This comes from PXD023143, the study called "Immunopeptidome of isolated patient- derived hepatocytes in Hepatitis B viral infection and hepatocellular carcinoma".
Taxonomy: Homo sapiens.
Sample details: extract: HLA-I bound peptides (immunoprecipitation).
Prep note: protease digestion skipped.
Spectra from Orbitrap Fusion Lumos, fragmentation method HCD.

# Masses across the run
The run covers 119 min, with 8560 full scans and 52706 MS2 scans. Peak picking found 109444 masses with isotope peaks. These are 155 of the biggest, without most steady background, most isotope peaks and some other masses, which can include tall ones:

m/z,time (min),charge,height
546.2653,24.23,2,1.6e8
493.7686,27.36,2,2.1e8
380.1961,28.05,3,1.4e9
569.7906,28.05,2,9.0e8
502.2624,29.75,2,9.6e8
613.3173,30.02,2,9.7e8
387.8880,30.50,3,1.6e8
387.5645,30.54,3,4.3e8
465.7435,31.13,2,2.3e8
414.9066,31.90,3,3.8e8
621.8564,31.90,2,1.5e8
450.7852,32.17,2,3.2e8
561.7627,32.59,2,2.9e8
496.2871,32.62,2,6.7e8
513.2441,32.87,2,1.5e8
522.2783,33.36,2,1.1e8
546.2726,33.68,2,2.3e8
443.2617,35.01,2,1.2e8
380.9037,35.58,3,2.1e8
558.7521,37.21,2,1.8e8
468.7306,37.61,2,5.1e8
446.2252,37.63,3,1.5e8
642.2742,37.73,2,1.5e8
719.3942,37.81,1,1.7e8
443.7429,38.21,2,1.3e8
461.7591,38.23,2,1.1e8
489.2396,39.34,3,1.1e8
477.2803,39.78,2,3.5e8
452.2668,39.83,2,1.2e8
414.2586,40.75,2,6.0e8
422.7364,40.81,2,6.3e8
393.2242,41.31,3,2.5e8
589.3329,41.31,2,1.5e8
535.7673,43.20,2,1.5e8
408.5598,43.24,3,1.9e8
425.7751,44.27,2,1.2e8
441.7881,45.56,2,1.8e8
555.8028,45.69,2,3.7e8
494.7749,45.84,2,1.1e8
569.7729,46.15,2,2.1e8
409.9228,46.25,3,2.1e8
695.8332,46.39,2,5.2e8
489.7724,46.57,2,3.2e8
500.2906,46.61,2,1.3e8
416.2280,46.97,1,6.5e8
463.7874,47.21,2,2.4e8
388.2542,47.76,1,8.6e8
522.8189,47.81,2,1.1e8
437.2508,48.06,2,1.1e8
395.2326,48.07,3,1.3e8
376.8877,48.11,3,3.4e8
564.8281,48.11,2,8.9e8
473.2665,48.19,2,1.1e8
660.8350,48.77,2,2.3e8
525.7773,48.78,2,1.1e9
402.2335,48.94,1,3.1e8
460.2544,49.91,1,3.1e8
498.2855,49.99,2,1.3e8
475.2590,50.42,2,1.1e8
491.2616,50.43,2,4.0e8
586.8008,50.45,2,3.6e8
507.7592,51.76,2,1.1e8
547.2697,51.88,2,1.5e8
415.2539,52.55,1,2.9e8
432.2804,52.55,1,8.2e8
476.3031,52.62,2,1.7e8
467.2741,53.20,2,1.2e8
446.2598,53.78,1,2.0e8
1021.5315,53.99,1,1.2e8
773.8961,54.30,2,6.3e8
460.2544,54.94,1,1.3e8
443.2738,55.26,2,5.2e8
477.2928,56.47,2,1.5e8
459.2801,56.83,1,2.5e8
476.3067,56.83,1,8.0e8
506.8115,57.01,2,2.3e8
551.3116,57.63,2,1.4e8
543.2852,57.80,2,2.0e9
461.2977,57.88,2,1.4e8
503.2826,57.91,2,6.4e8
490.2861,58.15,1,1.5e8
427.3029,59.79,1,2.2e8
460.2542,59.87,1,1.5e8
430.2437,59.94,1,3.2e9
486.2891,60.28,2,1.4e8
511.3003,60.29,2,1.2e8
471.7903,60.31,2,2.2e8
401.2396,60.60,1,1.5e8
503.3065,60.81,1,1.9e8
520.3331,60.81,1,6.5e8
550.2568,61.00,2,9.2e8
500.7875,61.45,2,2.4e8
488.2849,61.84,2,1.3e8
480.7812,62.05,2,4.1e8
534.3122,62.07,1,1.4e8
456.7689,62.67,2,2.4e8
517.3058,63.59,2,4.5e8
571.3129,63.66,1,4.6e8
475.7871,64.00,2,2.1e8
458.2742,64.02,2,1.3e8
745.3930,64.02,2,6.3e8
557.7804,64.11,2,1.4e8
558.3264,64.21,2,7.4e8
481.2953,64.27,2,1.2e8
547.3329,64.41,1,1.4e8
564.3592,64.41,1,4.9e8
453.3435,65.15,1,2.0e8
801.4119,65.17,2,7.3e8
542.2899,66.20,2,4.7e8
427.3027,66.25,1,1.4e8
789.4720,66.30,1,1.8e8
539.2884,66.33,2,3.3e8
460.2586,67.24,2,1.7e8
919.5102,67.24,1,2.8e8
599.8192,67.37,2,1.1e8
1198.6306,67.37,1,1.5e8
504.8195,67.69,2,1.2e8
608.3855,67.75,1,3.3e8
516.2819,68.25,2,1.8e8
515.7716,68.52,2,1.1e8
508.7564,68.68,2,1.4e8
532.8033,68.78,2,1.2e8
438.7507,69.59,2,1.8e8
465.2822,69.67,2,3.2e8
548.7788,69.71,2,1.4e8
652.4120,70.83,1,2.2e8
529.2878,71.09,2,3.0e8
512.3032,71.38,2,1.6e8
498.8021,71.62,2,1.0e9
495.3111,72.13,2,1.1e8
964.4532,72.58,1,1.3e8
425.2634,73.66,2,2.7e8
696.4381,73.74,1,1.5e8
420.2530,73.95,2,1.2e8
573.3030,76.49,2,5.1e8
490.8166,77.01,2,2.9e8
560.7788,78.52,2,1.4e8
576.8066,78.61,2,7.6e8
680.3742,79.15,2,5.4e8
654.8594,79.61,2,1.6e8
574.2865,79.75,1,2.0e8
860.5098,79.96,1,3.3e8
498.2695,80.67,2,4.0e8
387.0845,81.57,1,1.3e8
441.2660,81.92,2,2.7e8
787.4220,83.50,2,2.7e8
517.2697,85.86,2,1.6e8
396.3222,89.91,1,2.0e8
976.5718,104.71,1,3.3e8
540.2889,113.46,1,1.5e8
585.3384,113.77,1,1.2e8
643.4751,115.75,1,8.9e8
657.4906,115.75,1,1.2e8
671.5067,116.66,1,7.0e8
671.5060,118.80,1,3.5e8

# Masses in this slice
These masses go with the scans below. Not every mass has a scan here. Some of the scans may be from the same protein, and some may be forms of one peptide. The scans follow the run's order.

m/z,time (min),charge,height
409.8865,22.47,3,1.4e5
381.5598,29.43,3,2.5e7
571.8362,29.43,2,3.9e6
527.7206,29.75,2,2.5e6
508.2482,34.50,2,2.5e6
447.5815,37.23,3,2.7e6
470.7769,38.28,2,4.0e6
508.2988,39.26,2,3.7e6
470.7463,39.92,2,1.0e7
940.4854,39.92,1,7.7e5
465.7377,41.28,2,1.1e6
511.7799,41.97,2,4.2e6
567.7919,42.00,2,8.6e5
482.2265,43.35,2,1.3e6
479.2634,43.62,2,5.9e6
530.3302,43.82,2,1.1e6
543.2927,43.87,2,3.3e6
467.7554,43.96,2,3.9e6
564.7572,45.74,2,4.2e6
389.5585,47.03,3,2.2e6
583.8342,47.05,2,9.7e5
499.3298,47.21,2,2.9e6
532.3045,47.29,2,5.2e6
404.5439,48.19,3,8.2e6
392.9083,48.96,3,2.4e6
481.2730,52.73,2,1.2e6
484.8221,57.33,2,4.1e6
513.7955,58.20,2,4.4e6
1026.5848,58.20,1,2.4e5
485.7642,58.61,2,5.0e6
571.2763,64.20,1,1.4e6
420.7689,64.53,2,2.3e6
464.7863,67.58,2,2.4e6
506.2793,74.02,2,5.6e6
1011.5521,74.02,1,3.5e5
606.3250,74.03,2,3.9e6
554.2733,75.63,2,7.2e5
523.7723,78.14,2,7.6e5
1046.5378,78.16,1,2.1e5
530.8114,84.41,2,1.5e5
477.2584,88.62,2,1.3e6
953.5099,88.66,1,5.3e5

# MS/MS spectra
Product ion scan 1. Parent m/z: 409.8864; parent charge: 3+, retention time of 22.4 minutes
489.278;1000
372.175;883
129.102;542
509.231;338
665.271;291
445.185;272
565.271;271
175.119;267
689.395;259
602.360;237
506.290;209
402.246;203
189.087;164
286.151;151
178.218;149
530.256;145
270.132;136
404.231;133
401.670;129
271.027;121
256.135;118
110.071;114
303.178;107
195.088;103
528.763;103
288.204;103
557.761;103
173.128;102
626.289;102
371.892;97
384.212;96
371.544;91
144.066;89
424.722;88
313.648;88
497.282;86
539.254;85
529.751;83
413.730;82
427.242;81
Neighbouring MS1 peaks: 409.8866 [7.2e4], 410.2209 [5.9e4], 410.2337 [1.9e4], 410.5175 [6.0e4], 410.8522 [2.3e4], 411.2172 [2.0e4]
Shortlist:
1) DTKGHSLSVQR - 0.99
Peak assignments: 110.071 is immonium H, 175.119 is y1, 189.087 is a2, 195.088 is internal-GH, 270.132 is b5^2, 286.151 is y2-NH3, 303.178 is y2, 313.648 is b6^2, 371.544 is y10^3, 402.246 is y3, 413.730 is y7^2, 489.278 is y4, 497.282 is y9-H2O^2, 506.290 is y9^2, 539.254 is b5, 602.360 is y5, 626.289 is b6, 689.395 is y6

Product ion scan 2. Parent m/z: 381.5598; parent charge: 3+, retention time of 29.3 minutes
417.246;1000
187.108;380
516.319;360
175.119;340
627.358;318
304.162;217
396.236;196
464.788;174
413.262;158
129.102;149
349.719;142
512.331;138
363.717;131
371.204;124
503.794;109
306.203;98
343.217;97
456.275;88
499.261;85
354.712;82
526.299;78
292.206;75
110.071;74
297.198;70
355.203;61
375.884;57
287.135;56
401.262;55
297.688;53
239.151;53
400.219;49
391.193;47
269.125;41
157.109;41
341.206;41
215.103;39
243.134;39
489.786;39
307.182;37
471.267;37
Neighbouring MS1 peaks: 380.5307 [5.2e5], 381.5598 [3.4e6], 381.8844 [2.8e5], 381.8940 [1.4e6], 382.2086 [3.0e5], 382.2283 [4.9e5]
Shortlist:
1) DVRQKVLER - 0.99
Peak assignments: 157.109 is y1-H2O, 175.119 is y1, 187.108 is a2, 215.103 is b2, 243.134 is internal-LE, 287.135 is y2-NH3, 304.162 is y2, 343.217 is y8^3, 354.712 is b6-H2O^2, 355.203 is b6-NH3^2, 363.717 is b6^2, 371.204 is b3, 375.884 is prec-NH3^3, 400.219 is y3-NH3, 413.262 is internal-RQK, 417.246 is y3, 456.275 is y7-NH3^2, 464.788 is y7^2, 471.267 is a4, 499.261 is b4, 512.331 is internal-VRQK, 516.319 is y4, 627.358 is b5

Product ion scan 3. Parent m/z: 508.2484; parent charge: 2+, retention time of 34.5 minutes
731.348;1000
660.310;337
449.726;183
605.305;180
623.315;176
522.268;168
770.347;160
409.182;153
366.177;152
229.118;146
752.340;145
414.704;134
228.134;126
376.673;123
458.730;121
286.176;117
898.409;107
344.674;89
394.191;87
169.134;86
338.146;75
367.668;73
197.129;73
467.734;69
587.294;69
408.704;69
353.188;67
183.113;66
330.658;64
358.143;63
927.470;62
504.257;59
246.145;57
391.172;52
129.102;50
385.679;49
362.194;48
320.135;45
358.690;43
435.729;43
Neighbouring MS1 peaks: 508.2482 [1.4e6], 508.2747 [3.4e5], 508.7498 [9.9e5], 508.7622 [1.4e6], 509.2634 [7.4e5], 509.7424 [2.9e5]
Shortlist:
1) EAHAITM[+15.9949]QV - 0.99
Peak assignments: 228.134 is y2-H2O, 229.118 is y2-NH3, 246.145 is y2, 286.176 is internal-AIT, 320.135 is b3-H2O, 338.146 is b3, 376.673 is b7-H2O^2, 385.679 is b7^2, 391.172 is b4-H2O, 409.182 is b4, 504.257 is b5-H2O, 522.268 is b5, 605.305 is b6-H2O, 623.315 is b6, 752.340 is b7-H2O, 770.347 is b7, 898.409 is b8

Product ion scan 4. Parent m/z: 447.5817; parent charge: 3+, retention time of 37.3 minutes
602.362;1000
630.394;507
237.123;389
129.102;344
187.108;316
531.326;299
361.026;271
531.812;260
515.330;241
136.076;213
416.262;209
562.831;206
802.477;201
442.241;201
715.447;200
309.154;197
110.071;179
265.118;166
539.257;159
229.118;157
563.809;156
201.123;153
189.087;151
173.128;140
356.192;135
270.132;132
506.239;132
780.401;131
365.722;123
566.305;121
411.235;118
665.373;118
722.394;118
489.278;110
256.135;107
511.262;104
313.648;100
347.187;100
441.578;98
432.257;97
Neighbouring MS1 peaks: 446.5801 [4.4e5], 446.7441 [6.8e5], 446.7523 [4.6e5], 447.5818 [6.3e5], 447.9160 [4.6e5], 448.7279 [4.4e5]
Relative to scan 1, the neutral mass is about 113.09 Da heavier. Shared peaks include that scan's b5, b5^2 and b6^2. Moved by the same mass: scan 1's y2 to 416.262 (y3 here), y3 to 515.330 (y4 here), y4 to 602.362 (y5 here), y5 to 715.447 (y6 here), y6 to 802.477 (y7 here).
Shortlist:
1) DTKGHSLSVQRL - 0.99
Peak assignments: 110.071 is immonium H, 189.087 is a2, 270.132 is b5^2, 313.648 is b6^2, 416.262 is y3, 441.578 is prec-H2O^3, 511.262 is a5, 515.330 is y4, 539.257 is b5, 562.831 is y10^2, 602.362 is y5, 715.447 is y6, 802.477 is y7

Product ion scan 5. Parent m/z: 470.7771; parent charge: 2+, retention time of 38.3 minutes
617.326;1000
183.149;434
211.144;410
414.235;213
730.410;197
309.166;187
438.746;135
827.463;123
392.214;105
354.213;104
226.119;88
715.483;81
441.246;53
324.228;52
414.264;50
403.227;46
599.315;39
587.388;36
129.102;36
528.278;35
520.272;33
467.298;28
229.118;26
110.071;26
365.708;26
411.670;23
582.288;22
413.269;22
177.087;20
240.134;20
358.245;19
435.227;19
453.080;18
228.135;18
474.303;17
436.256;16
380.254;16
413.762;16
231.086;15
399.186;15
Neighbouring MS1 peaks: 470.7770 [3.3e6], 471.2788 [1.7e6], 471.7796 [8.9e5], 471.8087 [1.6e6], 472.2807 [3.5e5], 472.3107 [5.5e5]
Shortlist:
1) IPLPQKSSA - 0.99
Peak assignments: 177.087 is y2, 183.149 is a2, 211.144 is b2, 226.119 is internal-PQ, 309.166 is y6^2, 324.228 is b3, 354.213 is internal-PQK, 365.708 is y7^2, 392.214 is y4, 414.235 is y8^2, 436.256 is internal-PLPQ, 441.246 is internal-PQKS, 467.298 is internal-LPQK, 520.272 is y5, 528.278 is internal-PQKSS, 599.315 is y6-H2O, 617.326 is y6, 730.410 is y7, 827.463 is y8

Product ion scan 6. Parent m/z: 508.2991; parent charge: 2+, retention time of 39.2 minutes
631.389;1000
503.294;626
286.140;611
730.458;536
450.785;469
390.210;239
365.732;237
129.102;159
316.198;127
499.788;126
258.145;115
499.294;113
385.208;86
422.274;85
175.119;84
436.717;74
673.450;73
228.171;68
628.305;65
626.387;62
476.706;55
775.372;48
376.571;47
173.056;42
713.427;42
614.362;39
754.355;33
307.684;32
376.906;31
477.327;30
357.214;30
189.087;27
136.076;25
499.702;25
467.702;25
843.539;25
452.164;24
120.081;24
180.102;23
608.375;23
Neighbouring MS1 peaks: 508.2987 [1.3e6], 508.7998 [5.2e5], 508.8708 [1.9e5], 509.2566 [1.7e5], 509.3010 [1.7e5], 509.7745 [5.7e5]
Shortlist:
1) DGLVKLSQR - 0.99
Peak assignments: 173.056 is b2, 175.119 is y1, 228.171 is internal-VK, 258.145 is a3, 286.140 is b3, 307.684 is y5-NH3^2, 316.198 is y5^2, 357.214 is b7^2, 365.732 is y6^2, 385.208 is b4, 390.210 is y3, 422.274 is y7^2, 450.785 is y8^2, 499.294 is prec-H2O^2, 499.788 is prec-NH3^2, 503.294 is y4, 608.375 is b6-H2O, 614.362 is y5-NH3, 626.387 is b6, 631.389 is y5, 730.458 is y6, 843.539 is y7

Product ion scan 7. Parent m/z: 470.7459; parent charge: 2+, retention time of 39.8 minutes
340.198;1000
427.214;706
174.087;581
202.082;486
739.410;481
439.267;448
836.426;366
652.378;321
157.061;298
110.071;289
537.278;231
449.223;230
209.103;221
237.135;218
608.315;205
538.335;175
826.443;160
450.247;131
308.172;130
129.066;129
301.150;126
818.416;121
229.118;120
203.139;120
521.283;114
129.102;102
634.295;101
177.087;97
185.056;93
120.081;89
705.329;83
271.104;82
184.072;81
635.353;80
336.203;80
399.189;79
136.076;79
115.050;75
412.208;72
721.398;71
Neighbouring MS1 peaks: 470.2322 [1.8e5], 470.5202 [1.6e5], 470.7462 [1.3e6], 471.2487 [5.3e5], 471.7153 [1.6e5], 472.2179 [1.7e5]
Shortlist:
1) NSSNVVHAI - 0.99
Peak assignments: 110.071 is immonium H, 174.087 is a2, 184.072 is b2-H2O, 185.056 is b2-NH3, 202.082 is b2, 203.139 is y2, 209.103 is internal-HA, 237.135 is internal-VH, 271.104 is b3-H2O, 301.150 is internal-SNV, 308.172 is internal-VHA, 336.203 is internal-VVH, 340.198 is y3, 439.267 is y4, 450.247 is internal-NVVH, 538.335 is y5, 635.353 is y6-NH3, 652.378 is y6, 721.398 is y7-H2O, 739.410 is y7, 826.443 is y8

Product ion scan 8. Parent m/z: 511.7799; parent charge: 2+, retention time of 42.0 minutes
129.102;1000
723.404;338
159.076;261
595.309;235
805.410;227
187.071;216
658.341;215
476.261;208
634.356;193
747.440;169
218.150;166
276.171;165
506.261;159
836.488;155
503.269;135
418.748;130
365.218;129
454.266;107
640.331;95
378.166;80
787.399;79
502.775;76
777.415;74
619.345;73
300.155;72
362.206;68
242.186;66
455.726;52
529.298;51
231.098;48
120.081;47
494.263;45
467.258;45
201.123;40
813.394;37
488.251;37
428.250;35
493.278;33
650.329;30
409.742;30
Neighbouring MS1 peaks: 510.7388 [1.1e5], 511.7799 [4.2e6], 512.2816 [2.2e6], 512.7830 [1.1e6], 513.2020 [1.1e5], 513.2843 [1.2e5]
Shortlist:
1) DALKTEFKA - 0.99
Peak assignments: 120.081 is immonium F, 159.076 is a2, 187.071 is b2, 201.123 is y2-NH3, 218.150 is y2, 231.098 is internal-TE, 242.186 is internal-LK, 276.171 is internal-FK, 300.155 is b3, 362.206 is y6^2, 365.218 is y3, 378.166 is internal-TEF, 409.742 is y7-H2O^2, 418.748 is y7^2, 428.250 is b4, 454.266 is y8^2, 467.258 is b8^2, 494.263 is y4, 502.775 is prec-H2O^2, 503.269 is prec-NH3^2, 506.261 is internal-KTEF, 529.298 is b5, 595.309 is y5, 640.331 is b6-H2O, 658.341 is b6, 723.404 is y6, 777.415 is a7, 787.399 is b7-H2O, 805.410 is b7, 836.488 is y7

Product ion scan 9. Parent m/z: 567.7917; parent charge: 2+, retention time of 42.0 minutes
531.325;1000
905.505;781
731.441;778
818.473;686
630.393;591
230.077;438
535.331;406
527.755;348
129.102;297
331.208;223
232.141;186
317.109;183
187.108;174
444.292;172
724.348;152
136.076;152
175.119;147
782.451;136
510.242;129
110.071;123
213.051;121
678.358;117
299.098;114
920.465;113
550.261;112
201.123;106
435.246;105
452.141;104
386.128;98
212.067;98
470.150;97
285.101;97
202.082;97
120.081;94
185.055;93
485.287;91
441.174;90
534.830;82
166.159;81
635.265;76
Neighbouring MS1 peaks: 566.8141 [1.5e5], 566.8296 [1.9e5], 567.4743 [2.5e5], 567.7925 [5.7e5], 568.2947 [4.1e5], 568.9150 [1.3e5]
Shortlist:
1) DNSSTVSIVGR - 0.99
Peak assignments: 175.119 is y1, 187.108 is internal-VS, 201.123 is internal-TV, 202.082 is a2, 212.067 is b2-H2O, 213.051 is b2-NH3, 230.077 is b2, 232.141 is y2, 299.098 is b3-H2O, 317.109 is b3, 331.208 is y3, 386.128 is b4-H2O, 444.292 is y4, 531.325 is y5, 630.393 is y6, 731.441 is y7, 818.473 is y8, 905.505 is y9

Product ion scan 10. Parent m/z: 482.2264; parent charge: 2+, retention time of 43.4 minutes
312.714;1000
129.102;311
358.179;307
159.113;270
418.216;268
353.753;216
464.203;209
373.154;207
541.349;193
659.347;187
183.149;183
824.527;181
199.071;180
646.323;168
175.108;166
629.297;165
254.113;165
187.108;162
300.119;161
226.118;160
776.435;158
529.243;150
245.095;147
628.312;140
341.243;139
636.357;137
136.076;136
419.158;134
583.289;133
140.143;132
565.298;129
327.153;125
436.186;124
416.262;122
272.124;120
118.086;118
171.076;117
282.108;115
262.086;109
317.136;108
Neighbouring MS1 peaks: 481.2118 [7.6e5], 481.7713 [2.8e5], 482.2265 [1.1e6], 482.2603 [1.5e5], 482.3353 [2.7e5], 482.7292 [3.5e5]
Shortlist:
1) ESTPIM[+15.9949]NGV - 0.99
Peak assignments: 118.086 is y1, 175.108 is y2, 199.071 is b2-H2O, 272.124 is y3-NH3, 300.119 is b3-H2O, 419.158 is y4-NH3, 436.186 is y4, 629.297 is y6-NH3, 646.323 is y6

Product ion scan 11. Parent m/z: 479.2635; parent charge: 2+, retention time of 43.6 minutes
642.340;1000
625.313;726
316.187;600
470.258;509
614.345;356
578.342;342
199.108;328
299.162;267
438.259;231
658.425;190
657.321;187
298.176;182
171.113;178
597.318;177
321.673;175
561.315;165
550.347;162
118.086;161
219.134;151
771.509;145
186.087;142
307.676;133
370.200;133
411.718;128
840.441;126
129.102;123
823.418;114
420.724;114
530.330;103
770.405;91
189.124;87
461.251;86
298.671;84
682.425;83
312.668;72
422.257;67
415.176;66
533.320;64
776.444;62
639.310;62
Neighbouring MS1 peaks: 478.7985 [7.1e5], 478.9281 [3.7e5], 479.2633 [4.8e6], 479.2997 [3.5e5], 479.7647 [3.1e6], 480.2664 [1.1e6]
Shortlist:
1) QM[+15.9949]RPIPTV - 0.99
Peak assignments: 118.086 is y1, 171.113 is internal-PT-CO, 199.108 is internal-PT, 219.134 is y2, 298.176 is y3-H2O, 312.668 is b5-H2O^2, 316.187 is y3, 321.673 is b5^2, 370.200 is b6^2, 411.718 is b7-H2O^2, 415.176 is b3-NH3, 420.724 is b7^2, 470.258 is prec-H2O^2, 578.342 is b5-CH4SO, 614.345 is a5, 625.313 is b5-NH3, 642.340 is b5, 682.425 is y6, 776.444 is b7-CH4SO, 823.418 is b7-NH3, 840.441 is b7

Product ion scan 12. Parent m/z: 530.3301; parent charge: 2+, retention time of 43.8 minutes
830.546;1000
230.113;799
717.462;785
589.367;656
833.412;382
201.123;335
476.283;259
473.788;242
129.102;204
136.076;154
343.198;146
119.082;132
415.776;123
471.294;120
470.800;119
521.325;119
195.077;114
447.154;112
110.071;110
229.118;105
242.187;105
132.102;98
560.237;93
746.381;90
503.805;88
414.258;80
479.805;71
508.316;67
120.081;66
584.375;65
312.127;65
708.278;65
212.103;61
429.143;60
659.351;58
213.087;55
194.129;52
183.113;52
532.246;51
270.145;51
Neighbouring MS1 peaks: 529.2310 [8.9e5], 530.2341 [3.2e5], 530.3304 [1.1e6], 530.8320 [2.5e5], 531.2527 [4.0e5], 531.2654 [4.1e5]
Shortlist:
1) TQLKLSRTI - 0.99
Peak assignments: 132.102 is y1, 183.113 is internal-LS-H2O, 201.123 is internal-LS, 212.103 is b2-H2O, 213.087 is b2-NH3, 230.113 is b2, 242.187 is internal-LK, 343.198 is b3, 414.258 is b7^2, 415.776 is y7^2, 470.800 is y8-H2O^2, 471.294 is b4, 476.283 is y4, 479.805 is y8^2, 521.325 is prec-H2O^2, 584.375 is b5, 589.367 is y5, 717.462 is y6, 830.546 is y7

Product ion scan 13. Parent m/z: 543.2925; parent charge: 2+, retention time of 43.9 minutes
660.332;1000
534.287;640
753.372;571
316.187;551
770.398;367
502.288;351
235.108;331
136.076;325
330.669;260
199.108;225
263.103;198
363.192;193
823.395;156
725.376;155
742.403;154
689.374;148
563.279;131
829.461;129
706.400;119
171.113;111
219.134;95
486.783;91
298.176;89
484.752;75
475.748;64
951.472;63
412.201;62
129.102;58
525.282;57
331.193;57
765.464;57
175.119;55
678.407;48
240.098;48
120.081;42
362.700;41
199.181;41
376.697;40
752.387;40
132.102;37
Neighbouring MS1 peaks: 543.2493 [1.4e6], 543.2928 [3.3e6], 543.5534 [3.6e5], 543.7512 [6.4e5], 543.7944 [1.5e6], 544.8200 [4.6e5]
Against scan 11, the neutral mass is about 128.06 Da heavier. The peaks in common include scan 11's y2 and y3. Moved by the same mass, divided by the ion's charge: that scan's b5 to 770.398 (b6 here), b7^2 to 484.752 (b8^2 here).
Shortlist:
1) QQM[+15.9949]RPIPTV - 0.99
Peak assignments: 219.134 is y2, 240.098 is b2-NH3, 298.176 is y3-H2O, 316.187 is y3, 376.697 is b6-H2O^2, 475.748 is b8-H2O^2, 484.752 is b8^2, 534.287 is prec-H2O^2, 706.400 is b6-CH4SO, 742.403 is a6, 752.387 is b6-H2O, 753.372 is b6-NH3, 765.464 is y7-CH4SO, 770.398 is b6, 829.461 is y7, 951.472 is b8-NH3

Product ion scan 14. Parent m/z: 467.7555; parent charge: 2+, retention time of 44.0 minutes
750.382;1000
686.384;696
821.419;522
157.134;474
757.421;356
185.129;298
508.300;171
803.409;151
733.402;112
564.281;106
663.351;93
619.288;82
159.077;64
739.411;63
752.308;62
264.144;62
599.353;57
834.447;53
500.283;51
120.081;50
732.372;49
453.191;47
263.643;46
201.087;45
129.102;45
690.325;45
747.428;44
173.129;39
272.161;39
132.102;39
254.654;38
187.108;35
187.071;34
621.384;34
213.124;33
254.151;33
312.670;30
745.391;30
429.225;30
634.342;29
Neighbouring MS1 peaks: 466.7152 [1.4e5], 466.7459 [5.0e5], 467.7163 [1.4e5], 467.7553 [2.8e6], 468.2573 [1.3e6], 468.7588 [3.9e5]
Shortlist:
1) LASVRM[+15.9949]EL - 0.98
Peak assignments: 132.102 is y1, 157.134 is a2, 159.077 is internal-AS, 185.129 is b2, 187.108 is internal-SV, 254.151 is b3-H2O, 272.161 is b3, 500.283 is y4-CH4SO, 564.281 is y4, 599.353 is y5-CH4SO, 663.351 is y5, 686.384 is y6-CH4SO, 732.372 is y6-H2O, 739.411 is b7-CH4SO, 750.382 is y6, 757.421 is y7-CH4SO, 803.409 is b7, 821.419 is y7

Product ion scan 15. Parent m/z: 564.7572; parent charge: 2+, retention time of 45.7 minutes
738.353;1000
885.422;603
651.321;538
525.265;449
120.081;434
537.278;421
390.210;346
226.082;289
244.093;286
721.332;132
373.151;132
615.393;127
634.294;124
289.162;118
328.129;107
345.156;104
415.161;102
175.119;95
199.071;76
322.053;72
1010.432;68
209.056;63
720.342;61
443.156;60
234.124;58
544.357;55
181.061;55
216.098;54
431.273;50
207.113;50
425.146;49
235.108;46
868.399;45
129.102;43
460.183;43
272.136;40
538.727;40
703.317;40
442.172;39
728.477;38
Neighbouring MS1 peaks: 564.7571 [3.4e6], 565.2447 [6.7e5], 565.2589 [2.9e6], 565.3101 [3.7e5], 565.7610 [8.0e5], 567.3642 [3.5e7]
Shortlist:
1) ENFSNFTNR - 0.99
Peak assignments: 120.081 is immonium F, 175.119 is y1, 207.113 is internal-FS-CO, 216.098 is a2, 226.082 is b2-H2O, 235.108 is internal-FS, 244.093 is b2, 272.136 is y2-NH3, 289.162 is y2, 373.151 is b3-H2O, 390.210 is y3, 460.183 is b4-H2O, 537.278 is y4, 634.294 is y5-NH3, 651.321 is y5, 720.342 is y6-H2O, 721.332 is y6-NH3, 738.353 is y6, 868.399 is y7-NH3, 885.422 is y7

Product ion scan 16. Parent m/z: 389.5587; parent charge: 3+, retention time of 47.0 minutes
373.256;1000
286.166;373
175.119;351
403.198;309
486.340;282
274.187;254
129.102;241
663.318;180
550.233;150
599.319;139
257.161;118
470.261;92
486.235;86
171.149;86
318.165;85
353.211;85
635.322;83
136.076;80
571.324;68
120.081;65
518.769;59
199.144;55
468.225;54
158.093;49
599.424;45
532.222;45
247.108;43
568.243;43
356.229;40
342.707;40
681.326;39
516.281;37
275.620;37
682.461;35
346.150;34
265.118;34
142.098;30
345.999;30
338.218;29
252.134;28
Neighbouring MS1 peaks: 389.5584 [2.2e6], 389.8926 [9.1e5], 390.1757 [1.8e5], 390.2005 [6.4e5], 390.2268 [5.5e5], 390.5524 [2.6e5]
Shortlist:
1) EYKM[+15.9949]ILVVR - 0.99
Peak assignments: 136.076 is immonium Y, 158.093 is y1-NH3, 171.149 is internal-VV-CO, 175.119 is y1, 199.144 is internal-VV, 257.161 is y2-NH3, 265.118 is a2, 274.187 is y2, 275.620 is b4-H2O^2, 356.229 is y3-NH3, 373.256 is y3, 403.198 is b3-H2O, 486.340 is y4, 550.233 is b4-H2O, 568.243 is b4, 599.424 is y5, 663.318 is b5-H2O, 681.326 is b5, 682.461 is y6-CH4SO

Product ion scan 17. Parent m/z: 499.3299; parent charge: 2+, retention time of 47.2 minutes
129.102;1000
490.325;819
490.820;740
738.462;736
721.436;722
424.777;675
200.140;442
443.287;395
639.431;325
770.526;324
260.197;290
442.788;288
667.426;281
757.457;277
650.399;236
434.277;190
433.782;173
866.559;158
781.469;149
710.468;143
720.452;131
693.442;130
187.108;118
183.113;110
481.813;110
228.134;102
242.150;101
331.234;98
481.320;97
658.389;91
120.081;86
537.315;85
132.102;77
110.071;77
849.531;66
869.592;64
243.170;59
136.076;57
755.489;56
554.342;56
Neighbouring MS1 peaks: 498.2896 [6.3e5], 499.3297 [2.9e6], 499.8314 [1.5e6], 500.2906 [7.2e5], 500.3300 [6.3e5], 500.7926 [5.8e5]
Shortlist:
1) QVARVLAKL - 0.99
Peak assignments: 132.102 is y1, 200.140 is a2, 228.134 is b2, 243.170 is y2-NH3, 260.197 is y2, 331.234 is y3, 424.777 is b8-H2O^2, 433.782 is b8^2, 490.325 is prec-H2O^2, 490.820 is prec-NH3^2, 537.315 is b5-NH3, 554.342 is b5, 639.431 is a6, 650.399 is b6-NH3, 667.426 is b6, 710.468 is a7, 720.452 is b7-H2O, 721.436 is b7-NH3, 738.462 is b7, 770.526 is y7, 849.531 is b8-NH3, 866.559 is b8, 869.592 is y8

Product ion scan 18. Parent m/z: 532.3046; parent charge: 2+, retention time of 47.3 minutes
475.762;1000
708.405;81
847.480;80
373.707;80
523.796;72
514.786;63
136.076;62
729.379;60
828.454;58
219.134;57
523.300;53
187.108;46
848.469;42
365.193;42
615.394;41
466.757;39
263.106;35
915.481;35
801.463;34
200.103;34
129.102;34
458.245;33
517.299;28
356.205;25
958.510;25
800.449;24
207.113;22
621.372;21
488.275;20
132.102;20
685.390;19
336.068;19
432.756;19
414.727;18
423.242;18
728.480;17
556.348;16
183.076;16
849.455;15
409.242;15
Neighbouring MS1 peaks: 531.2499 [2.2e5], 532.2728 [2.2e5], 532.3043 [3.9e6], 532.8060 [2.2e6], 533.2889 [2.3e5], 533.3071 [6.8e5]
Shortlist:
1) AQRSFRVSI - 0.99
Peak assignments: 132.102 is y1, 183.076 is b2-NH3, 200.103 is b2, 219.134 is y2, 356.205 is b3, 365.193 is b6-NH3^2, 373.707 is b6^2, 414.727 is b7-NH3^2, 423.242 is b7^2, 432.756 is y7^2, 458.245 is b8-NH3^2, 466.757 is b8^2, 488.275 is y8-NH3^2, 523.300 is prec-H2O^2, 523.796 is prec-NH3^2, 621.372 is y5, 708.405 is y6, 729.379 is b6-NH3, 828.454 is b7-NH3, 847.480 is y7-NH3, 915.481 is b8-NH3

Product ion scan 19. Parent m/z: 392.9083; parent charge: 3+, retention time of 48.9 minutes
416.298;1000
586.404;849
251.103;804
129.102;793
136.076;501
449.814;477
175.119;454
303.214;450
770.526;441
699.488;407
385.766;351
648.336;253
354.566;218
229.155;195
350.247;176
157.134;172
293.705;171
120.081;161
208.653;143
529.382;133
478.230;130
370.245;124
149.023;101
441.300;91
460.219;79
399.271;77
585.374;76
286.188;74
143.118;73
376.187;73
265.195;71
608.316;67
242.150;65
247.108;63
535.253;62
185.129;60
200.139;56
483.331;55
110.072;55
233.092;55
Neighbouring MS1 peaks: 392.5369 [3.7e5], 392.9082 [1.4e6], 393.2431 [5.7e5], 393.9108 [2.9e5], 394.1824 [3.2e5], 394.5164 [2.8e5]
Shortlist:
1) DYKALGILKR - 0.99
Peak assignments: 136.076 is immonium Y, 157.134 is internal-AL-CO, 175.119 is y1, 185.129 is internal-AL, 200.139 is y3-NH3^2, 208.653 is y3^2, 242.150 is internal-ALG, 251.103 is a2, 265.195 is y4^2, 286.188 is y2-NH3, 293.705 is y5^2, 303.214 is y2, 350.247 is y6^2, 354.566 is y9^3, 370.245 is internal-KALG, 385.766 is y7^2, 399.271 is y3-NH3, 416.298 is y3, 441.300 is y8-NH3^2, 449.814 is y8^2, 460.219 is b4-H2O, 478.230 is b4, 529.382 is y4, 586.404 is y5, 648.336 is b6, 699.488 is y6, 770.526 is y7

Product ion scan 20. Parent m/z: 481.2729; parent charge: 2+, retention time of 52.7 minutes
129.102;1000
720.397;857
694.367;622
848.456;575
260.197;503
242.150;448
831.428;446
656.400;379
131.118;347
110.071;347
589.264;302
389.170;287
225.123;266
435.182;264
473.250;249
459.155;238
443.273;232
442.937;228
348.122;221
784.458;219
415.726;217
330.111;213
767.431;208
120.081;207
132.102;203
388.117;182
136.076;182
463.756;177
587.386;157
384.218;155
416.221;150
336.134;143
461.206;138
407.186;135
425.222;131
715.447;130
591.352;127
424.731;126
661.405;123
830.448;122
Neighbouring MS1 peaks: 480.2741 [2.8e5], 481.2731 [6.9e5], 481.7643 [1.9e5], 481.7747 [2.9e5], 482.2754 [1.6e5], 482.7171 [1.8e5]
Shortlist:
1) IQEM[+15.9949]ALKI - 0.99
Peak assignments: 132.102 is y1, 225.123 is b2-NH3, 242.150 is b2, 260.197 is y2, 330.111 is internal-EM[+15.9949]A-H2O, 348.122 is internal-EM[+15.9949]A, 415.726 is b7^2, 416.221 is y7-NH3^2, 424.731 is y7^2, 461.206 is internal-EM[+15.9949]AL, 589.264 is b5, 591.352 is y5, 656.400 is y6-CH4SO, 720.397 is y6, 784.458 is y7-CH4SO, 830.448 is b7, 831.428 is y7-NH3, 848.456 is y7

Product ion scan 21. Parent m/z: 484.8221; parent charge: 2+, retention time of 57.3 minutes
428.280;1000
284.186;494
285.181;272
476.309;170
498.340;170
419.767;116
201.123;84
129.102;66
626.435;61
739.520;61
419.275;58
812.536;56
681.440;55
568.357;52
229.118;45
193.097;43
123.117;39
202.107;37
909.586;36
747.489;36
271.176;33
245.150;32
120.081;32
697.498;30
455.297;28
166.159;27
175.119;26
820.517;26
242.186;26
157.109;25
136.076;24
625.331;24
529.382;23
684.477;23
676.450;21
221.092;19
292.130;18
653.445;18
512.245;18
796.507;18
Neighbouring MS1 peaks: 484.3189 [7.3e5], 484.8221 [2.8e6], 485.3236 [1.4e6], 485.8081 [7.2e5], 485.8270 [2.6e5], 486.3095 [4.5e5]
Shortlist:
1) RQVLALRI - 0.90
Peak assignments: 271.176 is y2-NH3, 419.275 is b7^2, 455.297 is y4-NH3, 476.309 is prec-NH3^2, 568.357 is b5, 653.445 is a6, 681.440 is b6, 684.477 is y6, 812.536 is y7, 820.517 is b7-NH3

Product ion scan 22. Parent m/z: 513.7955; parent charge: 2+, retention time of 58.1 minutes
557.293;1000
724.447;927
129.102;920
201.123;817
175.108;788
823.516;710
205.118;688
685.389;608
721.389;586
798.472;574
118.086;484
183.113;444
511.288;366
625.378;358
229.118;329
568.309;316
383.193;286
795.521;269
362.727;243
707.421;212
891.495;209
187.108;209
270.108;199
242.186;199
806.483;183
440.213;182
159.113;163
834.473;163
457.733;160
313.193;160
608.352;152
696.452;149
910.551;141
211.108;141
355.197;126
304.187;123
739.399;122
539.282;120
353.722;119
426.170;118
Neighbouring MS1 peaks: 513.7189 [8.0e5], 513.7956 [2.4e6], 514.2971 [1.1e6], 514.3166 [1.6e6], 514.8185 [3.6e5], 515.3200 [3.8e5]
Shortlist:
1) EVIKPGDLGV - 0.99
Peak assignments: 118.086 is y1, 175.108 is y2, 201.123 is a2, 211.108 is b2-H2O, 229.118 is b2, 242.186 is internal-IK, 270.108 is internal-PGD, 383.193 is internal-PGDL, 440.213 is internal-PGDLG, 539.282 is y6-H2O, 557.293 is y6, 685.389 is y7, 721.389 is b7-H2O, 739.399 is b7, 798.472 is y8, 834.473 is b8-H2O, 891.495 is b9-H2O
Probably mixed in: QQRLVVVSV (2+, m/z 514.32): 205.118 is y2, 304.187 is y3, 625.378 is b5, 724.447 is b6, 823.516 is b7, 910.551 is b8

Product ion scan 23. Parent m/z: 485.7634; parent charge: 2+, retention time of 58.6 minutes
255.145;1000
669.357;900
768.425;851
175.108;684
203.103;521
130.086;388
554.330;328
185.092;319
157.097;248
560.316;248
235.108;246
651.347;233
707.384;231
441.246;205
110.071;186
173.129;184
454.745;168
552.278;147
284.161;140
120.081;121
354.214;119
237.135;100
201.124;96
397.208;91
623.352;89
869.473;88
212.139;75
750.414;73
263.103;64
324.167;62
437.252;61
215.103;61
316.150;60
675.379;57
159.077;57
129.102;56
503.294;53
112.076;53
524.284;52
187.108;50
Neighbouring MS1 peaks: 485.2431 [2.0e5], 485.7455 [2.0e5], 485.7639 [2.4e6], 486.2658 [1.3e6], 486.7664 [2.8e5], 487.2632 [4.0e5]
Shortlist:
1) TTVDLSVHV - 0.99
Peak assignments: 110.071 is immonium H, 173.129 is internal-TV-CO, 175.108 is a2, 185.092 is b2-H2O, 187.108 is internal-SV, 201.124 is internal-TV, 203.103 is b2, 215.103 is internal-VD, 237.135 is y2-H2O, 255.145 is y2, 284.161 is b3-H2O, 316.150 is internal-TVD, 324.167 is internal-SVH, 354.214 is y3, 437.252 is internal-LSVH, 441.246 is y4, 554.330 is y5, 651.347 is y6-H2O, 669.357 is y6, 750.414 is y7-H2O, 768.425 is y7, 869.473 is y8

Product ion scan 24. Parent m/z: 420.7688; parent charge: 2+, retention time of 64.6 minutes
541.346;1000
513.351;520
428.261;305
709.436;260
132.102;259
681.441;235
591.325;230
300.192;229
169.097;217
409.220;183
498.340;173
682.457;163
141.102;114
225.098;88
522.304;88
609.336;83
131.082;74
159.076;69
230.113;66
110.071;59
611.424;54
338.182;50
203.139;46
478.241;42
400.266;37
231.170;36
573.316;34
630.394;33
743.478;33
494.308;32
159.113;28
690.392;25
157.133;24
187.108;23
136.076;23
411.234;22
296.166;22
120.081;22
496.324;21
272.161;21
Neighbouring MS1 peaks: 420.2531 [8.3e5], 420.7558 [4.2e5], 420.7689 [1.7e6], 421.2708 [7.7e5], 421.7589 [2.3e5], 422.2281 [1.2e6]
Shortlist:
1) GTRLLPAL - 0.55
2) RSIAIPAI - 0.20
3) TGRIIPAI - 0.15
Peak assignments under the best match: 131.082 is a2, 132.102 is y1, 141.102 is internal-PA-CO, 159.076 is b2, 169.097 is internal-PA, 203.139 is y2, 300.192 is y3, 400.266 is a4, 411.234 is b4-NH3, 428.261 is b4, 513.351 is a5, 541.346 is b5, 681.441 is a7, 682.457 is y6, 709.436 is b7

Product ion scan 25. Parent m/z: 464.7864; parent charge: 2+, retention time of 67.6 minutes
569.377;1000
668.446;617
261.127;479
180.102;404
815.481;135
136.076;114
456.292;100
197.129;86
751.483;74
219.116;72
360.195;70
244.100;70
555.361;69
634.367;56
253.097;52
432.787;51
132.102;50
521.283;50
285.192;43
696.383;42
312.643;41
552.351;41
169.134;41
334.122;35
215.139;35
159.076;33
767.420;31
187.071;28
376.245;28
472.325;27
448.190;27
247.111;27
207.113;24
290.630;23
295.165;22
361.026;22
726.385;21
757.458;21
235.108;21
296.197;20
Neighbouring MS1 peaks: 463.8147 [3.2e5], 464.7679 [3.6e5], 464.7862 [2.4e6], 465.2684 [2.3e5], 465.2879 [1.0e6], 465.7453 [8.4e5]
Shortlist:
1) IM[+15.9949]VPLARI - 0.99
Peak assignments: 132.102 is y1, 197.129 is b2-CH4SO, 219.116 is internal-M[+15.9949]V-CO, 247.111 is internal-M[+15.9949]V, 261.127 is b2, 285.192 is y5^2, 296.197 is b3-CH4SO, 360.195 is b3, 432.787 is prec-CH4SO^2, 472.325 is y4, 552.351 is y5-NH3, 569.377 is y5, 668.446 is y6, 751.483 is y7-CH4SO, 815.481 is y7

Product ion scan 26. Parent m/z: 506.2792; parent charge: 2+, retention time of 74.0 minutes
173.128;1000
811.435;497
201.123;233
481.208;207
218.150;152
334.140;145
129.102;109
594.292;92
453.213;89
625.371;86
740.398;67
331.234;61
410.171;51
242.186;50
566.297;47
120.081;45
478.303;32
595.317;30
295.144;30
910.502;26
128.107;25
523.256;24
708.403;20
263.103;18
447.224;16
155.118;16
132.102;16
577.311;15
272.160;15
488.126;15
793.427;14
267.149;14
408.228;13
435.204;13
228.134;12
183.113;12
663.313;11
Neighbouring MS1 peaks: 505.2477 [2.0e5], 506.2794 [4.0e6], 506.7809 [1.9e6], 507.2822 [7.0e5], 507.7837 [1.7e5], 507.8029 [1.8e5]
Shortlist:
1) TVADFFIKA - 0.99
Peak assignments: 120.081 is immonium F, 173.128 is a2, 183.113 is b2-H2O, 201.123 is b2, 218.150 is y2, 242.186 is internal-IK, 263.103 is internal-DF, 267.149 is internal-FF-CO, 272.160 is b3, 295.144 is internal-FF, 331.234 is y3, 334.140 is internal-ADF, 408.228 is internal-FFI, 410.171 is internal-DFF, 478.303 is y4, 481.208 is internal-ADFF, 523.256 is internal-DFFI, 625.371 is y5, 663.313 is b6-H2O, 740.398 is y6, 793.427 is y7-H2O, 811.435 is y7, 910.502 is y8

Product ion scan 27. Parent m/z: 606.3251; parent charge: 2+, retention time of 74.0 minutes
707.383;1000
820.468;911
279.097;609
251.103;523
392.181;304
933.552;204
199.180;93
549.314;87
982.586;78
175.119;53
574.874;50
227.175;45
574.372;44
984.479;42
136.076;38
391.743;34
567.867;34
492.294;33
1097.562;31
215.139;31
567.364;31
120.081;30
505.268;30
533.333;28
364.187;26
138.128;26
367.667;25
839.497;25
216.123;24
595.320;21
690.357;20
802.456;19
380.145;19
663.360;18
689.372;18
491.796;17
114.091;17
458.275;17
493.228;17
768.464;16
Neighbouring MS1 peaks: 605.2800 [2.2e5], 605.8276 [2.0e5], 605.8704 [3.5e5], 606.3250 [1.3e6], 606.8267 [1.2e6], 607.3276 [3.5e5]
Shortlist:
1) DYIITGGGFLR - 0.99
Peak assignments: 120.081 is immonium F, 136.076 is immonium Y, 175.119 is y1, 199.180 is internal-II-CO, 215.139 is internal-IT, 227.175 is internal-II, 251.103 is a2, 279.097 is b2, 364.187 is a3, 392.181 is b3, 458.275 is y9-H2O^2, 492.294 is y4, 505.268 is b4, 549.314 is y5, 689.372 is y7-H2O, 690.357 is y7-NH3, 707.383 is y7, 802.456 is y8-H2O, 820.468 is y8, 933.552 is y9

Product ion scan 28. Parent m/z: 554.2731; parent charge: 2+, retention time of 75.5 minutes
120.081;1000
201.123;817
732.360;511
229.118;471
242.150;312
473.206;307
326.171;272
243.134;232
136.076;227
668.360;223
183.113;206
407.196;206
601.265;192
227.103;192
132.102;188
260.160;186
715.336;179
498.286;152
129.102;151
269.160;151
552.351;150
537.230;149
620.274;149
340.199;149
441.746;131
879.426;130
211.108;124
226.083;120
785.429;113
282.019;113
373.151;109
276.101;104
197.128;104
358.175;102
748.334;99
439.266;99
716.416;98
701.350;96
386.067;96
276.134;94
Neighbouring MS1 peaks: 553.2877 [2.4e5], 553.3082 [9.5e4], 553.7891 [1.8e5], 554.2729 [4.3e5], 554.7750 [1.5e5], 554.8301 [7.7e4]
Shortlist:
1) EVFPEVM[+15.9949]QL - 0.99
Peak assignments: 120.081 is immonium F, 132.102 is y1, 201.123 is a2, 211.108 is b2-H2O, 227.103 is internal-PE, 229.118 is b2, 242.150 is y2-H2O, 243.134 is y2-NH3, 260.160 is y2, 276.101 is internal-M[+15.9949]Q, 326.171 is internal-PEV, 358.175 is b3-H2O, 407.196 is y3, 473.206 is internal-PEVM[+15.9949], 601.265 is internal-PEVM[+15.9949]Q, 668.360 is y6-CH4SO, 701.350 is b6, 715.336 is y6-NH3, 732.360 is y6, 879.426 is y7

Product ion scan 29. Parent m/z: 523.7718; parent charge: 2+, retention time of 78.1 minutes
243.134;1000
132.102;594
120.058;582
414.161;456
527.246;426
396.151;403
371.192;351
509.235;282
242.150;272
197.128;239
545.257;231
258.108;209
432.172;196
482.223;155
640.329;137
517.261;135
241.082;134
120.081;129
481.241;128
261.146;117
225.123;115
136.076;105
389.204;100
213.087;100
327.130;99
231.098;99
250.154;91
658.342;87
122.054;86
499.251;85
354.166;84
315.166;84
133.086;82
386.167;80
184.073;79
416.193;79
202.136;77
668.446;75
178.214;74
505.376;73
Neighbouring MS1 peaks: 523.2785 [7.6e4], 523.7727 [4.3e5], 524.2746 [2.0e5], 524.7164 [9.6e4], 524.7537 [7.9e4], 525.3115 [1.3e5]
Shortlist:
1) ETNSILQEL - 0.99
Peak assignments: 132.102 is y1, 213.087 is b2-H2O, 231.098 is b2, 242.150 is internal-LQ, 243.134 is y2-H2O, 258.108 is internal-QE, 261.146 is y2, 315.166 is internal-NSI, 327.130 is b3-H2O, 371.192 is y3-H2O, 389.204 is y3, 414.161 is b4-H2O, 432.172 is b4, 517.261 is a5, 527.246 is b5-H2O, 545.257 is b5, 640.329 is b6-H2O, 658.342 is b6

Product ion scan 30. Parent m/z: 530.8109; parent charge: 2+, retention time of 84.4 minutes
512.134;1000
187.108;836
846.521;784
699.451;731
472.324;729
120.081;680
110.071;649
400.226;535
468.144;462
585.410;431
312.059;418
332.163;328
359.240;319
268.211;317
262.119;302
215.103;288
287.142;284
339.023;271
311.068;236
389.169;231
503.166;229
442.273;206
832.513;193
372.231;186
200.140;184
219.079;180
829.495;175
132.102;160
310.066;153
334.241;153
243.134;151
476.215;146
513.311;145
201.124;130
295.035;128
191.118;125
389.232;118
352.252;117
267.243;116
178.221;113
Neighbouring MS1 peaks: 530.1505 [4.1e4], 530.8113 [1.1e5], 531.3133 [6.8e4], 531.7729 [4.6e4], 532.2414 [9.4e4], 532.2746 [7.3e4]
Shortlist:
1) DVFNIILAR - 0.99
Peak assignments: 120.081 is immonium F, 187.108 is a2, 215.103 is b2, 359.240 is y3, 472.324 is y4, 476.215 is b4, 585.410 is y5, 699.451 is y6, 829.495 is y7-NH3, 846.521 is y7

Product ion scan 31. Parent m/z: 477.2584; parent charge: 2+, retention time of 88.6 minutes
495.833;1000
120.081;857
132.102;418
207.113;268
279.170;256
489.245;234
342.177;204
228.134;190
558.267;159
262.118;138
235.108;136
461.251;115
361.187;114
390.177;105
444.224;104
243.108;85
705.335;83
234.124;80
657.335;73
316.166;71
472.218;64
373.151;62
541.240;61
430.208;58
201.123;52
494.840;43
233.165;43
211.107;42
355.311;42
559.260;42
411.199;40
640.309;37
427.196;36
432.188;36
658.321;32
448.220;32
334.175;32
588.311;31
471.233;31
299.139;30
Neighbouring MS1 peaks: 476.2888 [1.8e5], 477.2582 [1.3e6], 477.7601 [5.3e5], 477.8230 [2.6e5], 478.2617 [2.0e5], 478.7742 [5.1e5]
Shortlist:
1) VQNFVSFI - 0.99
Peak assignments: 120.081 is immonium F, 132.102 is y1, 207.113 is internal-SF-CO, 211.107 is b2-NH3, 228.134 is b2, 234.124 is internal-NF-CO, 235.108 is internal-SF, 243.108 is internal-QN, 262.118 is internal-NF, 279.170 is y2, 316.166 is internal-FVS-H2O, 334.175 is internal-FVS, 342.177 is b3, 361.187 is internal-NFV, 390.177 is internal-QNF, 448.220 is internal-NFVS, 461.251 is a4, 471.233 is b4-H2O, 472.218 is b4-NH3, 489.245 is b4, 588.311 is b5, 657.335 is b6-H2O, 658.321 is b6-NH3

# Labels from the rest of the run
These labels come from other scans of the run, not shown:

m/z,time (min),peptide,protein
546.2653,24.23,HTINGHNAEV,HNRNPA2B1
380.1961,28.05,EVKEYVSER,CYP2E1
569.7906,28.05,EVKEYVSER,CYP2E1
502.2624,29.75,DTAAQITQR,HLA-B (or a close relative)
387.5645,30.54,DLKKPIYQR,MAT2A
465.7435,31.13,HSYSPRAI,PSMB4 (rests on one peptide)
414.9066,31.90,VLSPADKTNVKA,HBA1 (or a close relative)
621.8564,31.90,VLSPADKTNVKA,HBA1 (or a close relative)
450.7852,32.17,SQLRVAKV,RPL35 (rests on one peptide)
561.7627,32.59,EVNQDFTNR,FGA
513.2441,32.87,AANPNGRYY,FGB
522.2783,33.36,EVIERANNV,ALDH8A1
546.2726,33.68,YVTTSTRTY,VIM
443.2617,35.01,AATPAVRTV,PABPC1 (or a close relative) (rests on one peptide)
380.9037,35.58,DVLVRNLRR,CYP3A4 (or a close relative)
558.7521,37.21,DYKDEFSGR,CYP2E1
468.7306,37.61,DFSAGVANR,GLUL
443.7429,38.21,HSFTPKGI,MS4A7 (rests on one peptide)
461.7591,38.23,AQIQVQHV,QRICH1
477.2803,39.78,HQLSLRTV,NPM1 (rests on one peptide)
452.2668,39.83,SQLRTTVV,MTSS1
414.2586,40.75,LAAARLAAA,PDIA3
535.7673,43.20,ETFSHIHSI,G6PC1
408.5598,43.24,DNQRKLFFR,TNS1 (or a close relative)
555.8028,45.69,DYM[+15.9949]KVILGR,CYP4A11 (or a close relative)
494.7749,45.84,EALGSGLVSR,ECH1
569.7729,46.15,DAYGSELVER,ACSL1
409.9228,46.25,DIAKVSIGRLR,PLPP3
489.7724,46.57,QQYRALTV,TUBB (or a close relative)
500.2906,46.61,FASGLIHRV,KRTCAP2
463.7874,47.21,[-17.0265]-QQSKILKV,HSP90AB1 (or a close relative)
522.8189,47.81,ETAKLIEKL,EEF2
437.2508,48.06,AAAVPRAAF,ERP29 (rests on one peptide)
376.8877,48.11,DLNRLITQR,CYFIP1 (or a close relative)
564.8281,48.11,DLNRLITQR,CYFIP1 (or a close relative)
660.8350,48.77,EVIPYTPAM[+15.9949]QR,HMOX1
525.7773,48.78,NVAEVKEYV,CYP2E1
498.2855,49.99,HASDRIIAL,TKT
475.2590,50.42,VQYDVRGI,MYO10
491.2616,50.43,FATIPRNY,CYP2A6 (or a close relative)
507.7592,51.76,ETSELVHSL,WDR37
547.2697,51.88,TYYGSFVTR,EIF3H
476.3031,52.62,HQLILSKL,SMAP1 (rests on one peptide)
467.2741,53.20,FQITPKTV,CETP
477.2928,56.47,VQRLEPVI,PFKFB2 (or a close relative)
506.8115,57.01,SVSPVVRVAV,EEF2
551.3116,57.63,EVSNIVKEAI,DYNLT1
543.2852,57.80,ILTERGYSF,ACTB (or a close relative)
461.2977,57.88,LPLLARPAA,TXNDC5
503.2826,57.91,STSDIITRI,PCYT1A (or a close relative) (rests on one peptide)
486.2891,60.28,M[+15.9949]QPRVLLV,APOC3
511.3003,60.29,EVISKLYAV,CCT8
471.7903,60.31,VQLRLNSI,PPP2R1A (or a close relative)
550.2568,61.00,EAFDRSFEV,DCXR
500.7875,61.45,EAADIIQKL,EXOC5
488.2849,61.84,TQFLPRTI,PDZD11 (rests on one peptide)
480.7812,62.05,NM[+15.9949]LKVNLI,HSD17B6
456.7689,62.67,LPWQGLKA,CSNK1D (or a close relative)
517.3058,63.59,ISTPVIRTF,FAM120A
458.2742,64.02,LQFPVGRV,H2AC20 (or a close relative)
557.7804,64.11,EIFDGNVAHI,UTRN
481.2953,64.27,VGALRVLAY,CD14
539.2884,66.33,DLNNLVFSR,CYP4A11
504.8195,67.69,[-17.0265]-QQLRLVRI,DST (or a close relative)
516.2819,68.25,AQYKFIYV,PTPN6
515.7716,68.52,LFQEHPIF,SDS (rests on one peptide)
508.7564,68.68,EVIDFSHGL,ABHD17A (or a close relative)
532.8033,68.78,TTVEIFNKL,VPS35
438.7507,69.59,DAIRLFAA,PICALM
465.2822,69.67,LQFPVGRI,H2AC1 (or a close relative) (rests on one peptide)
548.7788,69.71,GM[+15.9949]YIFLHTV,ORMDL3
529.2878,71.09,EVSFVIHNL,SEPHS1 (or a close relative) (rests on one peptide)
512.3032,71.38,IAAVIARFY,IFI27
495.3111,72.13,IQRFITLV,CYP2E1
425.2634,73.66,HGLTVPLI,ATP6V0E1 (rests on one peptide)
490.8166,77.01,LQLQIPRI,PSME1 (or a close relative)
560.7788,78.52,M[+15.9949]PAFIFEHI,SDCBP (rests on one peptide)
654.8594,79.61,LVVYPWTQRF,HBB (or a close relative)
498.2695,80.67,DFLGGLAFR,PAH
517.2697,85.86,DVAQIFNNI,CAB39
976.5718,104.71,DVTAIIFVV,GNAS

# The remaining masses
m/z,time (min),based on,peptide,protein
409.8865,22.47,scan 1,DTKGHSLSVQR,PARP14
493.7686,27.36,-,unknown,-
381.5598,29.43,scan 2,DVRQKVLER,PARP14
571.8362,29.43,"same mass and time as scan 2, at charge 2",DVRQKVLER,PARP14
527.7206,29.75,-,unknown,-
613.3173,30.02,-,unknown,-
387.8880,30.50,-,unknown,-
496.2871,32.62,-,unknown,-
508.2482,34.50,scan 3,EAHAITM[+15.9949]QV,RECQL
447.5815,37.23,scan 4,DTKGHSLSVQRL,PARP14
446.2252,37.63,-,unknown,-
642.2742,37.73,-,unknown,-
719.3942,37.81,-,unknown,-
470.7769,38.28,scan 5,IPLPQKSSA,VPS13C
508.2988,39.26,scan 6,DGLVKLSQR,TAT
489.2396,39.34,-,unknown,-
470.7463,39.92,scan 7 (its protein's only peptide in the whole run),NSSNVVHAI,ZBED6 (rests on one peptide)
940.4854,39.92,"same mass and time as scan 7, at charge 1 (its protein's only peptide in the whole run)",NSSNVVHAI,ZBED6 (rests on one peptide)
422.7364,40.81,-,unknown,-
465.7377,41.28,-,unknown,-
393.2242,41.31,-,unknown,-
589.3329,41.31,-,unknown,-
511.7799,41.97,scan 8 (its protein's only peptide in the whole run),DALKTEFKA,ATP5F1E (or a close relative) (rests on one peptide)
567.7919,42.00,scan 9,DNSSTVSIVGR,DMXL2
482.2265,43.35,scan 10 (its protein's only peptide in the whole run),ESTPIM[+15.9949]NGV,BAIAP2 (rests on one peptide)
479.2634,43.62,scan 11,QM[+15.9949]RPIPTV,CYP4V2
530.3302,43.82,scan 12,TQLKLSRTI,VPS13C
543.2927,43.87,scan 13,QQM[+15.9949]RPIPTV,CYP4V2
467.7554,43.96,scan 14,LASVRM[+15.9949]EL,DMXL2 (or a close relative)
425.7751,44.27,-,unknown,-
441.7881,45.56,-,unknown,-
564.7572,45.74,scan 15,ENFSNFTNR,TBXAS1
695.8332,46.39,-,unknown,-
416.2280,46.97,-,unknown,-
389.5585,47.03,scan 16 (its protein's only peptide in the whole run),EYKM[+15.9949]ILVVR,PTRH2 (rests on one peptide)
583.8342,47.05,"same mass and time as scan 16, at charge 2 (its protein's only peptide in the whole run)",EYKM[+15.9949]ILVVR,PTRH2 (rests on one peptide)
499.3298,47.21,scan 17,QVARVLAKL,ETFB
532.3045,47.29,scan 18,AQRSFRVSI,VPS13C
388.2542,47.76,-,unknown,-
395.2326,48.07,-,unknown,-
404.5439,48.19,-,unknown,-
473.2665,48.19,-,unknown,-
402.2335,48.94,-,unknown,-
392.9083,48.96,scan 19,DYKALGILKR,RECQL
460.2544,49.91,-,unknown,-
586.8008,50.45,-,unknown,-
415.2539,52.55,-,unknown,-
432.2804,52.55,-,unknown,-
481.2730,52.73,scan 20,IQEM[+15.9949]ALKI,VPS13C
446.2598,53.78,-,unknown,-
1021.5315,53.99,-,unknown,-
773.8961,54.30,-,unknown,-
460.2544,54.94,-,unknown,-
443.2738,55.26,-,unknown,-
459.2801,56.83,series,"likely a PEG-type polymer or detergent, in a series with steps of C2H4O",-
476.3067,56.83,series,"likely a PEG-type polymer or detergent, in a series with steps of C2H4O",-
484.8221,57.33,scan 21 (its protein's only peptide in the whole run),RQVLALRI,COG4 (rests on one peptide)
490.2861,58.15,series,"likely a PEG-type polymer or detergent, in a series with steps of C2H4O",-
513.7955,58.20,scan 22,EVIKPGDLGV,ETFB
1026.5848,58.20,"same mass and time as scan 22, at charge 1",EVIKPGDLGV,ETFB
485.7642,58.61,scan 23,TTVDLSVHV,VPS13C
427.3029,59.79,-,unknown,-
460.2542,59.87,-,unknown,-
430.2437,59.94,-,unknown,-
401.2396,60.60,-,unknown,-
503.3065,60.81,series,"likely a PEG-type polymer or detergent, in a series with steps of C2H4O",-
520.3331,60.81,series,"likely a PEG-type polymer or detergent, in a series with steps of C2H4O",-
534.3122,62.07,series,"likely a PEG-type polymer or detergent, in a series with steps of C2H4O",-
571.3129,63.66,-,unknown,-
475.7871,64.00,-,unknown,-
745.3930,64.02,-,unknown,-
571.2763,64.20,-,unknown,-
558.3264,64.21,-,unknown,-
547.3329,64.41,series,"likely a PEG-type polymer or detergent, in a series with steps of C2H4O",-
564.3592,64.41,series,"likely a PEG-type polymer or detergent, in a series with steps of C2H4O",-
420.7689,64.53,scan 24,GTRLLPAL (uncertain),-
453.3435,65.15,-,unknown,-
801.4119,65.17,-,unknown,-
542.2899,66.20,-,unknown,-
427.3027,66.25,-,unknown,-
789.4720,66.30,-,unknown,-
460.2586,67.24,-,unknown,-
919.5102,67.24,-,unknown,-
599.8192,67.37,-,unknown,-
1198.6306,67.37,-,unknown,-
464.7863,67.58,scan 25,IM[+15.9949]VPLARI,TBXAS1
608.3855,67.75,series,"likely a PEG-type polymer or detergent, in a series with steps of C2H4O",-
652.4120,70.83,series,"likely a PEG-type polymer or detergent, in a series with steps of C2H4O",-
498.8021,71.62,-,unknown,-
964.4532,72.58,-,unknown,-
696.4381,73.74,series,"likely a PEG-type polymer or detergent, in a series with steps of C2H4O",-
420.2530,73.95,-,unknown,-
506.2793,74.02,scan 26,TVADFFIKA,VPS13C
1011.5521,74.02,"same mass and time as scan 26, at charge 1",TVADFFIKA,VPS13C
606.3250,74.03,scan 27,DYIITGGGFLR,PARP14
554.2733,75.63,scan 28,EVFPEVM[+15.9949]QL,PHLPP1
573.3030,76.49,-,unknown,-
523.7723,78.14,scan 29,ETNSILQEL,PHLPP1
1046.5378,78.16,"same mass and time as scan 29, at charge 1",ETNSILQEL,PHLPP1
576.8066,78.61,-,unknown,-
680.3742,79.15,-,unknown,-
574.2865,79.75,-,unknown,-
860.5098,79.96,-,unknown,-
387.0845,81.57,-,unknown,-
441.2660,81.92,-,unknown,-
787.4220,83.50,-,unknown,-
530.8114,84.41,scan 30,DVFNIILAR,VPS13C
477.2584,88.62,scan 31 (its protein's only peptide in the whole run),VQNFVSFI,ECI1 (rests on one peptide)
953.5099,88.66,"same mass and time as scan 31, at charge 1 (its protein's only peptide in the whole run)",VQNFVSFI,ECI1 (rests on one peptide)
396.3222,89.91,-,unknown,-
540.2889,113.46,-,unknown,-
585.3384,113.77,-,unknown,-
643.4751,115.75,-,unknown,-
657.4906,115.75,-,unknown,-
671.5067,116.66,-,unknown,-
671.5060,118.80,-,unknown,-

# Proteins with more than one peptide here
- Scans 1, 2, 4 and 27: 4 peptides of Protein mono-ADP-ribosyltransferase PARP14 (PARP14, Q460N5). These scans cover residues 62-70, 1284-1294 and 1587-1598 of its 1801 residues.
- Scans 3 and 19: 2 peptides of ATP-dependent DNA helicase Q1 (RECQL, P46063). These scans cover residues 234-243 and 582-590 of its 649 residues.
- Scans 5, 12, 18, 20, 23, 26 and 30: 7 peptides of Intermembrane lipid transfer protein VPS13C (VPS13C, Q709C8). These scans cover residues 437-445, 832-840, 1233-1241, 1812-1820, 2059-2067, 2749-2757 and 3265-3272 of its 3753 residues.
- Scans 9 and 14: 2 peptides of DmX-like protein 2 (DMXL2, Q8TDJ6). These scans cover residues 1060-1070 and 2172-2179 of its 3036 residues. 1 of the peptides could also come from a close relative.
- Scans 11 and 13: 2 peptides of Cytochrome P450 4V2 (CYP4V2, Q6ZWL3). These scans cover residues 45-53 of its 525 residues.
- Scans 15 and 25: 2 peptides of Thromboxane-A synthase (TBXAS1, P24557). These scans cover residues 102-110 and 235-242 of its 533 residues.
- Scans 17 and 22: 2 peptides of Electron transfer flavoprotein subunit beta (ETFB, P38117). These scans cover residues 103-111 and 207-216 of its 255 residues.
- Scans 28 and 29: 2 peptides of PH domain leucine-rich repeat-containing protein phosphatase 1 (PHLPP1, O60346). These scans cover residues 1009-1017 and 1096-1104 of its 1717 residues.